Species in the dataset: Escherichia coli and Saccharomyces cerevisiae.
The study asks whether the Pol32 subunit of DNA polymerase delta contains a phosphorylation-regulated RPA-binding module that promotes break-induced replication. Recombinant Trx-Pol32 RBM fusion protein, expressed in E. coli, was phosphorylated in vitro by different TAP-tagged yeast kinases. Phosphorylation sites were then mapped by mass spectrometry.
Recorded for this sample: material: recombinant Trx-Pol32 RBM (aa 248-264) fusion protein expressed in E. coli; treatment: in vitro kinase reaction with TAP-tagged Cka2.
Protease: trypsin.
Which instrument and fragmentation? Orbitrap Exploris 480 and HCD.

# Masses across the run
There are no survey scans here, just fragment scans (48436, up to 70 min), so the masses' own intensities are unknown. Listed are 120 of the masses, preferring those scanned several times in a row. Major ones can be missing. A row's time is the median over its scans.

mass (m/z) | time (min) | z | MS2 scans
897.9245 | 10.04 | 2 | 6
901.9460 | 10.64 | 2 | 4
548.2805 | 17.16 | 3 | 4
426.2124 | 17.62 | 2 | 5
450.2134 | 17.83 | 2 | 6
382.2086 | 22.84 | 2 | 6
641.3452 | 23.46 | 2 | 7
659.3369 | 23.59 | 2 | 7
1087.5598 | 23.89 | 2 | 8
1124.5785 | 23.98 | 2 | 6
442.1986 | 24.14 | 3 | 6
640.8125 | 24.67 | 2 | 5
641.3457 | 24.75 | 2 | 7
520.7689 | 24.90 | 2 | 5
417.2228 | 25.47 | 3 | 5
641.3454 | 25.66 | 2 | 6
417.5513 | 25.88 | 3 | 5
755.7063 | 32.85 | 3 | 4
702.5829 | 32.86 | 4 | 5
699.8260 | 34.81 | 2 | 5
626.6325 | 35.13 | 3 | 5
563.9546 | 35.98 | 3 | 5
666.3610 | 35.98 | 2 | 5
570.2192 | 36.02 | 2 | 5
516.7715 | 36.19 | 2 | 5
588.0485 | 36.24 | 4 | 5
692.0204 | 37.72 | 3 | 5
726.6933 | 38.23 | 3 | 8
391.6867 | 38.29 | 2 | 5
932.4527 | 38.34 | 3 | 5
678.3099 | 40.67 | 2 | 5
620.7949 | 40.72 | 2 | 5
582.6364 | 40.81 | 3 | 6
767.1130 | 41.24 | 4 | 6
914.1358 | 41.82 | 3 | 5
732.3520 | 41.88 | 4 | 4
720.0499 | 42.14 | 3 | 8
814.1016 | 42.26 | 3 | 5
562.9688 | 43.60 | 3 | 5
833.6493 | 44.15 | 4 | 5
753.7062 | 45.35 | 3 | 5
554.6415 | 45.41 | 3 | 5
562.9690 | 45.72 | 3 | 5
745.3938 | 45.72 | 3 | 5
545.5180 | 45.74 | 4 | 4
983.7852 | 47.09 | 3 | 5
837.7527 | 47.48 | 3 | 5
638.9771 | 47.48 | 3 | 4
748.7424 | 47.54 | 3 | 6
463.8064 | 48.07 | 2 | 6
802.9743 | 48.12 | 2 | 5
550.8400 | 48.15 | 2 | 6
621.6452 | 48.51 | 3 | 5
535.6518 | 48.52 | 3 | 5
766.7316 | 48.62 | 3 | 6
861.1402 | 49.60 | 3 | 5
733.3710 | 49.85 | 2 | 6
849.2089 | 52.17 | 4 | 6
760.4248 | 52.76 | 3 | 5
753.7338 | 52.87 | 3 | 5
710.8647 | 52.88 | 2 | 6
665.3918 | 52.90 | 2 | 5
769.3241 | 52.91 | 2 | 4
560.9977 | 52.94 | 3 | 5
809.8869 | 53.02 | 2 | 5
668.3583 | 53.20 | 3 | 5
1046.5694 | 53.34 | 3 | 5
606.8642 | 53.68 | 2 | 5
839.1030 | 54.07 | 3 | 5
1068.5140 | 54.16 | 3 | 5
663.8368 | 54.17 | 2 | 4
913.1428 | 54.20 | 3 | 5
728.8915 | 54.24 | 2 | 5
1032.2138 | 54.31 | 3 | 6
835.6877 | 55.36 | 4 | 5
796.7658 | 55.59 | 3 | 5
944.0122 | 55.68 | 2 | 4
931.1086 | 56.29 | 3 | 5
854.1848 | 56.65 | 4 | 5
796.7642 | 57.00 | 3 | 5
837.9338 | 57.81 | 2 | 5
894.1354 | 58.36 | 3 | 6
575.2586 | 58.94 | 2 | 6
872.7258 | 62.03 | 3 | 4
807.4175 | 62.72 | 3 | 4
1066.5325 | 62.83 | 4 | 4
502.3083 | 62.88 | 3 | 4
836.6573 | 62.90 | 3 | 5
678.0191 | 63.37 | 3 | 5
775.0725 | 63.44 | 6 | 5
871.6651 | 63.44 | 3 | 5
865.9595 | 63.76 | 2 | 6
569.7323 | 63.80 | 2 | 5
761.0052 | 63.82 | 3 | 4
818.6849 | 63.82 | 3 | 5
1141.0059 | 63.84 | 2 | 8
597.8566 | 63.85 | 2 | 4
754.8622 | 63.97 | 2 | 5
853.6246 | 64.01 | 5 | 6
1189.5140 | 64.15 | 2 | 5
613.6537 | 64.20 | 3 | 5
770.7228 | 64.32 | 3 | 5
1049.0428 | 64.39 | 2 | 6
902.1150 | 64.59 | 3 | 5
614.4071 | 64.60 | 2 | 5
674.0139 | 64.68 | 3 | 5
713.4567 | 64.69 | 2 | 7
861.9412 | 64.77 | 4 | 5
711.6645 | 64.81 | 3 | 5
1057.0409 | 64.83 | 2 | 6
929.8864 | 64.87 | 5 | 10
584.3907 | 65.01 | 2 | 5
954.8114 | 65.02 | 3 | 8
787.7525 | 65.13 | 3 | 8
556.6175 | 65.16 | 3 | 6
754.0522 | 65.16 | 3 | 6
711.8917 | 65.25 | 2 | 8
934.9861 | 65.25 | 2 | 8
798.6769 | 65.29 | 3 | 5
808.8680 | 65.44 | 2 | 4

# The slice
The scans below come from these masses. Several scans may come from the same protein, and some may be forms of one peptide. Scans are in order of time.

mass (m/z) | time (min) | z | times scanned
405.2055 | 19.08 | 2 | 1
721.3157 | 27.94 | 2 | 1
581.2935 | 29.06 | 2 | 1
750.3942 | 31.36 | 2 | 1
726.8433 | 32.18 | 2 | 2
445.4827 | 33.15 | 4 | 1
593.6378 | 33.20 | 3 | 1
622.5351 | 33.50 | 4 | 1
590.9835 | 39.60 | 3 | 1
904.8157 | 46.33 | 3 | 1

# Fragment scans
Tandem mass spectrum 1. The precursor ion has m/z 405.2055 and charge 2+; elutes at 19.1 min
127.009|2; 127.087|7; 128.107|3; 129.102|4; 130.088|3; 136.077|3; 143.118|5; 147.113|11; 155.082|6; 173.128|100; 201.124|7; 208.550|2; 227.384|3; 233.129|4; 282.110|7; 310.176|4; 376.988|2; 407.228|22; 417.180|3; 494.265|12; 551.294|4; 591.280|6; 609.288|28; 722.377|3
Ranking:
* SIDSPYK [0.99]
Source protein: Adenylate cyclase (cyaA, Q8XAP1)
Fragment annotation: y1-H2O (129.102), y1-NH3 (130.088), imm. Y (136.077), y1 (147.113), a2 (173.128), b2 (201.124), y2 (310.176), y3 (407.228), y4 (494.265), y5-H2O (591.280), y5 (609.288), y6 (722.377)

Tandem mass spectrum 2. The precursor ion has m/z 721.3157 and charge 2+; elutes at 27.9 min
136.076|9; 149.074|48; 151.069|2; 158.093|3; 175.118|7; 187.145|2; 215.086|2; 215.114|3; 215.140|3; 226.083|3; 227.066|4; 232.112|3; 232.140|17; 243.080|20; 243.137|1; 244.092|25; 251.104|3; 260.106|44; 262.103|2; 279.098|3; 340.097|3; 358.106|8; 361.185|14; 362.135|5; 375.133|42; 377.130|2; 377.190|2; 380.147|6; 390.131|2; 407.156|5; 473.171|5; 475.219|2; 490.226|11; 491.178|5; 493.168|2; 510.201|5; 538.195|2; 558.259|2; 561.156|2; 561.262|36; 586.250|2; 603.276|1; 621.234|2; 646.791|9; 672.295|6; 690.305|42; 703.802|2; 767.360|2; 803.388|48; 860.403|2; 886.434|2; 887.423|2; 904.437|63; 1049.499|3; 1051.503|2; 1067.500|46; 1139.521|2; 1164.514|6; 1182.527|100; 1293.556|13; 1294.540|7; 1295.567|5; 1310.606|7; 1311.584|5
Ranking:
* MQDYTLEAEEGR [0.99]
Source protein: a variant or close relative of Succinate dehydrogenase iron-sulfur subunit (sdhB, P07014)
Fragment annotation: imm. Y (136.076), y1-NH3 (158.093), y1 (175.118), internal TL-CO (187.145), y2-NH3 (215.114), internal TL (215.140), a2 (232.112), y2 (232.140), b2-NH3 (243.080), internal QD (244.092), internal DY-CO (251.104), b2 (260.106), internal DY (279.098), b3-NH3 (358.106), y3 (361.185), internal DYT-H2O (362.135), b3 (375.133), internal DYT (380.147), internal QDY (407.156), y4 (490.226), a4 (510.201), b4 (538.195), y5 (561.262), b5-H2O (621.234), y11-H2O(2+) (646.791), y6-H2O (672.295), y6 (690.305), y7 (803.388), y8-H2O (886.434), y8 (904.437), y9 (1067.500), y10-H2O (1164.514), y10 (1182.527), y11-NH3 (1293.556)

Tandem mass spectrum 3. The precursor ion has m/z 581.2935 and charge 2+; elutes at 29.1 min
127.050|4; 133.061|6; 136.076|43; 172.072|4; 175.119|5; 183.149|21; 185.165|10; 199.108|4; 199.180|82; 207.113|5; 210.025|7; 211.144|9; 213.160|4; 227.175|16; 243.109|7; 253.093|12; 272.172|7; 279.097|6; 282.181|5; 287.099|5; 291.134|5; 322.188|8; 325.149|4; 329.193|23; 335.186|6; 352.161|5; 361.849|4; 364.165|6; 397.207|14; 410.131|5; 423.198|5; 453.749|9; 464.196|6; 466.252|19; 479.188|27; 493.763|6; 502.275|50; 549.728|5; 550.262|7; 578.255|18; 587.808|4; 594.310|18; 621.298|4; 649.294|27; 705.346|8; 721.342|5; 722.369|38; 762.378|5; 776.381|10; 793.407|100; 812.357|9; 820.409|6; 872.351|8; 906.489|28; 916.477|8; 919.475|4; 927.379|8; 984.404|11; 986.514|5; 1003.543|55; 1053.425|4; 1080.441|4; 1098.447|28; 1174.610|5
Ranking:
* NQVVHFDFR [0.90]
Source protein: Adenylate cyclase (cyaA, Q8XAP1)
Fragment annotation: y1 (175.119), b2 (243.109), y2 (322.188), b3-NH3 (325.149), y5 (721.342), y6 (820.409), y7 (919.475)

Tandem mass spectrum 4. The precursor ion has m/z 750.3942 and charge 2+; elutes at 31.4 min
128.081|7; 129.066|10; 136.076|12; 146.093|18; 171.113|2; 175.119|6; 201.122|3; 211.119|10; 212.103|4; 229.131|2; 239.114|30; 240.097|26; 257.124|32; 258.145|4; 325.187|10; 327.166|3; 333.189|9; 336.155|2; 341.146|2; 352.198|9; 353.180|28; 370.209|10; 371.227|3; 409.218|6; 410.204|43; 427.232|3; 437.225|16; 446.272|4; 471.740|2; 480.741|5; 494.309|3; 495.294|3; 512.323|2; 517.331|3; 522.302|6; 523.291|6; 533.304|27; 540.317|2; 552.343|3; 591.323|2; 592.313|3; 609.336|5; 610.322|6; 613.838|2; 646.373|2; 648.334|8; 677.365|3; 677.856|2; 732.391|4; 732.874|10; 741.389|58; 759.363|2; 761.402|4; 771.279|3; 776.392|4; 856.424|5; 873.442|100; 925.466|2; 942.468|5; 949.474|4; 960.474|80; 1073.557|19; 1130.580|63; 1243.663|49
Ranking:
* QQLGLSPQDSLGTR [0.99]
Source protein: Penicillin-binding protein activator LpoB (lpoB, P0AB39)
Fragment annotation: internal LG (171.113), y1 (175.119), internal LS (201.122), a2 (229.131), b2-H2O (239.114), b2-NH3 (240.097), b2 (257.124), internal GLS (258.145), y3 (333.189), internal PQD (341.146), b3-H2O (352.198), b3-NH3 (353.180), b3 (370.209), internal LGLS (371.227), b4-H2O (409.218), b4-NH3 (410.204), b4 (427.232), y8(2+) (437.225), y4 (446.272), y9-H2O(2+) (471.740), y9(2+) (480.741), a5 (512.323), b5-H2O (522.302), b5-NH3 (523.291), y5 (533.304), b5 (540.317), b6-H2O (609.336), b6-NH3 (610.322), y6 (648.334), y13-H2O(2+) (677.365), y13-NH3(2+) (677.856), prec-H2O(2+) (741.389), y7-NH3 (759.363), y7 (776.392), y8-NH3 (856.424), y8 (873.442), y9-H2O (942.468), b9-H2O (949.474), y9 (960.474), y10 (1073.557), y11 (1130.580), y12 (1243.663)

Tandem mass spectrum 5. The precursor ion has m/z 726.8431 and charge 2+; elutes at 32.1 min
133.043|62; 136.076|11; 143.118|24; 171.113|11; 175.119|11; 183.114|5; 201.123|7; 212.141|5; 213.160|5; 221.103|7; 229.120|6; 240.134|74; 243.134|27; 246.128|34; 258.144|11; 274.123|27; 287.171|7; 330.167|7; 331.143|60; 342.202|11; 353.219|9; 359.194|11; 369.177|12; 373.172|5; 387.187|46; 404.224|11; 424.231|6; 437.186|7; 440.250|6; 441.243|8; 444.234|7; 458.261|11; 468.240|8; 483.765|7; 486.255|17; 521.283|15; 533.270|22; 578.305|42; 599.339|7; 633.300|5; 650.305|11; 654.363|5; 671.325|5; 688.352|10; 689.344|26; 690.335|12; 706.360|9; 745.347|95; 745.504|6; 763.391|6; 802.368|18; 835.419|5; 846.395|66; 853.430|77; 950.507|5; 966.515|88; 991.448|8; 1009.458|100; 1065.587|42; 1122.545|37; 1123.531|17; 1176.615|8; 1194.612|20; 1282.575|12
Ranking:
* GIC[Carbamidomethyl]LYTPDETQR [0.99]
Source protein: Adenylate cyclase (cyaA, Q8XAP1)
Fragment annotation: imm. C(cam) (133.043), imm. Y (136.076), a2 (143.118), b2 (171.113), y1 (175.119), b3 (331.143), y6(2+) (373.172), y3 (404.224), internal C[Carbamidomethyl]LY (437.186), y4 (533.270), b6-H2O (690.335), y6 (745.347), y7 (846.395), y8-H2O (991.448), y8 (1009.458), y9 (1122.545), y10 (1282.575)

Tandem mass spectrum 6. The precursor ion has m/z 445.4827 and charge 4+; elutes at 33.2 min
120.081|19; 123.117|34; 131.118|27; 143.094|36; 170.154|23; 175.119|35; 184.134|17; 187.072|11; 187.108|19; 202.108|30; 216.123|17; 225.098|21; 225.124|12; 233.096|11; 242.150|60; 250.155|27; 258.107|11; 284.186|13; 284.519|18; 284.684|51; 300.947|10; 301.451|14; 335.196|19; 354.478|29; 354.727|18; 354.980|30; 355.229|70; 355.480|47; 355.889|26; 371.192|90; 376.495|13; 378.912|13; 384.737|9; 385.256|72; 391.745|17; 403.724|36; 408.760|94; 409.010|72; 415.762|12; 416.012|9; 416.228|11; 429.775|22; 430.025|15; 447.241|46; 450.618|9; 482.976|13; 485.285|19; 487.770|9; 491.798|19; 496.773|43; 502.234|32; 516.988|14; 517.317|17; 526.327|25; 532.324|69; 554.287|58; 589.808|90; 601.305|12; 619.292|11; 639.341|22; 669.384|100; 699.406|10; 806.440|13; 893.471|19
Ranking:
* LQEMVADVSHHFPLR [0.99]
Source protein: Adenylate cyclase (cyaA, Q8XAP1)
Fragment annotation: imm. F (120.081), y1 (175.119), internal AD (187.072), internal VS (187.108), internal SH (225.098), b2-NH3 (225.124), b2 (242.150), internal QE (258.107), y5(2+) (335.196), b3 (371.192), y3 (385.256), y6(2+) (403.724), y7(2+) (447.241), y8-H2O(2+) (487.770), y8(2+) (496.773), b4 (502.234), y4 (532.324), y9(2+) (554.287), y10(2+) (589.808), b5 (601.305), y11(2+) (639.341), y5 (669.384), y6 (806.440), y7 (893.471)

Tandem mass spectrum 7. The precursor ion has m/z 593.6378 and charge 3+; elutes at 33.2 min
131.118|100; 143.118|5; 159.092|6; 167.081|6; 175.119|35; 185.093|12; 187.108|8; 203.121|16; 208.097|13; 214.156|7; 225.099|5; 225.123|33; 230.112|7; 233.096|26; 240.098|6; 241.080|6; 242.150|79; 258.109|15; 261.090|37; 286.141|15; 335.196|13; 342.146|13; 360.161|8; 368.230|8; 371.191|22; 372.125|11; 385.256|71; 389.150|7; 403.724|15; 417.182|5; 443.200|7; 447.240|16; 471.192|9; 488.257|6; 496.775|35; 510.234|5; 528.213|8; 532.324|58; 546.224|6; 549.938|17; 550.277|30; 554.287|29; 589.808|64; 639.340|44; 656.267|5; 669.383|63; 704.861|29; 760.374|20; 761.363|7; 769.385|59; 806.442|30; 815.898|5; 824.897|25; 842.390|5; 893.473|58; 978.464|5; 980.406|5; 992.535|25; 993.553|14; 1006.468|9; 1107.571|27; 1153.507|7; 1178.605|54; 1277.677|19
The same neutral mass as scan 6, in a different charge state and at about the same time. Recurring here: that scan's y6, y6(2+), y7, y7(2+), y8(2+), y9(2+), y10(2+) and y11(2+).
Ranking:
* LQEMVADVSHHFPLR [0.99]
Source protein: Adenylate cyclase (cyaA, Q8XAP1)
Fragment annotation: y1 (175.119), internal VS (187.108), a2 (214.156), internal SH (225.099), b2-NH3 (225.123), internal QE-CO (230.112), internal EM-CO (233.096), internal QE-H2O (240.098), b2 (242.150), internal QE (258.109), internal EM (261.090), internal VAD (286.141), y5(2+) (335.196), internal EMV-H2O (342.146), internal EMV (360.161), y3-NH3 (368.230), b3 (371.191), y3 (385.256), internal QEM (389.150), y6(2+) (403.724), internal MVAD (417.182), y7(2+) (447.240), y8-NH3(2+) (488.257), y8(2+) (496.775), y4 (532.324), y9(2+) (554.287), y10(2+) (589.808), y11(2+) (639.340), y5 (669.383), y12(2+) (704.861), y13-H2O(2+) (760.374), y13(2+) (769.385), y6 (806.442), y14-NH3(2+) (824.897), y7 (893.473), y8 (992.535), y9 (1107.571), y10 (1178.605), y11 (1277.677)

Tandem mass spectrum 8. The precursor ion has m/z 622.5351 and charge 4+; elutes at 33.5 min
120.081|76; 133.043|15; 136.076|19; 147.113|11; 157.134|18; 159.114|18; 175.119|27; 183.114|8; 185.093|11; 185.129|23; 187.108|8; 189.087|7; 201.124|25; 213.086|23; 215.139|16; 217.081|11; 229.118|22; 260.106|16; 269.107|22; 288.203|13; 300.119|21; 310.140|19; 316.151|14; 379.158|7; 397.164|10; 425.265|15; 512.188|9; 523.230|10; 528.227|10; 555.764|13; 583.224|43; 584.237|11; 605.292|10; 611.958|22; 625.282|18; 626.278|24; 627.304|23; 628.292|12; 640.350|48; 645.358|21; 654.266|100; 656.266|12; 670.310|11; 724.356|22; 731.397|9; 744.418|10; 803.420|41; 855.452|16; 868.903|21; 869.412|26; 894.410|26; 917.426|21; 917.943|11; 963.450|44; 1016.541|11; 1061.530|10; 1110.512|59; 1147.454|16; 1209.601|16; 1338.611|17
Ranking:
* MHQDAAPPDSVEVFC[Carbamidomethyl]YSQHLR [0.99]
Source protein: Adenylate cyclase (cyaA, Q8XAP1)
Fragment annotation: imm. F (120.081), imm. C(cam) (133.043), imm. Y (136.076), internal SV-CO (159.114), y1 (175.119), internal PD-CO (185.093), internal SV (187.108), internal VE-CO (201.124), internal PD (213.086), internal VE (229.118), b2 (269.107), y2 (288.203), internal PDS (300.119), internal PPD (310.140), internal SVE (316.151), b3-H2O (379.158), b3 (397.164), y3 (425.265), b4 (512.188), internal PDSVE (528.227), y8(2+) (555.764), b5 (583.224), y9(2+) (605.292), y15(3+) (611.958), internal PPDSVE (625.282), y5 (640.350), b6 (654.266), y6 (803.420), y14(2+) (868.903), y14(2+) M+1 (869.412), y15(2+) (917.426), y7 (963.450), y8 (1110.512), y9 (1209.601), y10 (1338.611)

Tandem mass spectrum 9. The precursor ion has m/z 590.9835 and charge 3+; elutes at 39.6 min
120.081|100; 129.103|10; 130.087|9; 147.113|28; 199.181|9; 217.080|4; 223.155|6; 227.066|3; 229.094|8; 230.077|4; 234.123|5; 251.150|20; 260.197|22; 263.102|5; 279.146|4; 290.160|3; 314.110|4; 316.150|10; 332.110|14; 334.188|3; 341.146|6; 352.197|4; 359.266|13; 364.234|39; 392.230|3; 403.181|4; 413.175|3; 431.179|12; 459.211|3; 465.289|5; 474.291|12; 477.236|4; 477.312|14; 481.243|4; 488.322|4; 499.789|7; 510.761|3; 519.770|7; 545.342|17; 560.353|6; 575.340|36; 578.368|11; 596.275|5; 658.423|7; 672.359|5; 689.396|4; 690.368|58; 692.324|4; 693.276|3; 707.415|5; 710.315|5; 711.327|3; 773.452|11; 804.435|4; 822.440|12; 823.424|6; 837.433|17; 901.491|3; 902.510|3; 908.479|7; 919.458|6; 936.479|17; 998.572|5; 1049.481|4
Ranking:
* NNLSVSASPQDIGVLTR [0.90]
Source protein: Adenylate cyclase (cyaA, Q8XAP1)
Fragment annotation: b2 (229.094), y4 (488.322), y9(2+) (499.789), y5 (545.342), y6 (658.423), y7 (773.452), y9 (998.572)

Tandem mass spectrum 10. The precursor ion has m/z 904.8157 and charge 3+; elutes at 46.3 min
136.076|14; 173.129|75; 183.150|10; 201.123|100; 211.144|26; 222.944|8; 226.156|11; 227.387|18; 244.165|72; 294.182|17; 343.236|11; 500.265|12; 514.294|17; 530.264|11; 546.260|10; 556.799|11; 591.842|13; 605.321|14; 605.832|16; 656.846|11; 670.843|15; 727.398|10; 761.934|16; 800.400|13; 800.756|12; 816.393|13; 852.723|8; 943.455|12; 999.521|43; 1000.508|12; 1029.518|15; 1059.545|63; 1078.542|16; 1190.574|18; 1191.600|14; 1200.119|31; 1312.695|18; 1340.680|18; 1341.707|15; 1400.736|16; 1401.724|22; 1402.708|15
Ranking:
* SLLPTLLHYHHPLMPGYLDGNVPK [0.90]
Source protein: Adenylate cyclase (cyaA, Q8XAP1)
Fragment annotation: imm. Y (136.076), a2 (173.129), internal LP-CO (183.150), b2 (201.123), internal LP (211.144), y2-H2O (226.156), y2 (244.165), y3 (343.236), y5 (514.294), b13(2+) (761.934), y10 (1059.545), y11 (1190.574), y21-NH3(2+) (1191.600), y21(2+) (1200.119), b11 (1312.695), y13 (1400.736)

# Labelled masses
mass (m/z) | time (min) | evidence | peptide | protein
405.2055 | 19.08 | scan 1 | SIDSPYK | cyaA
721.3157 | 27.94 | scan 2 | MQDYTLEAEEGR | a variant or close relative of sdhB
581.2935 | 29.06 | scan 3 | NQVVHFDFR | cyaA
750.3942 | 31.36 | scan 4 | QQLGLSPQDSLGTR | lpoB
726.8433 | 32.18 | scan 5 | GIC[Carbamidomethyl]LYTPDETQR | cyaA
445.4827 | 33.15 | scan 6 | LQEMVADVSHHFPLR | cyaA
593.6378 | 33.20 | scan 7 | LQEMVADVSHHFPLR | cyaA
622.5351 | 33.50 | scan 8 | MHQDAAPPDSVEVFC[Carbamidomethyl]YSQHLR | cyaA
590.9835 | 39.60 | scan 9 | NNLSVSASPQDIGVLTR | cyaA
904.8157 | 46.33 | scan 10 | SLLPTLLHYHHPLMPGYLDGNVPK | cyaA

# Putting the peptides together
- Scans 1, 3, 5, 6, 7, 8, 9 and 10: 7 peptides of Adenylate cyclase (cyaA, Q8XAP1). These scans cover residues 36-71, 254-260, 404-420, 520-534, 568-576 and 627-647 of its 848 residues.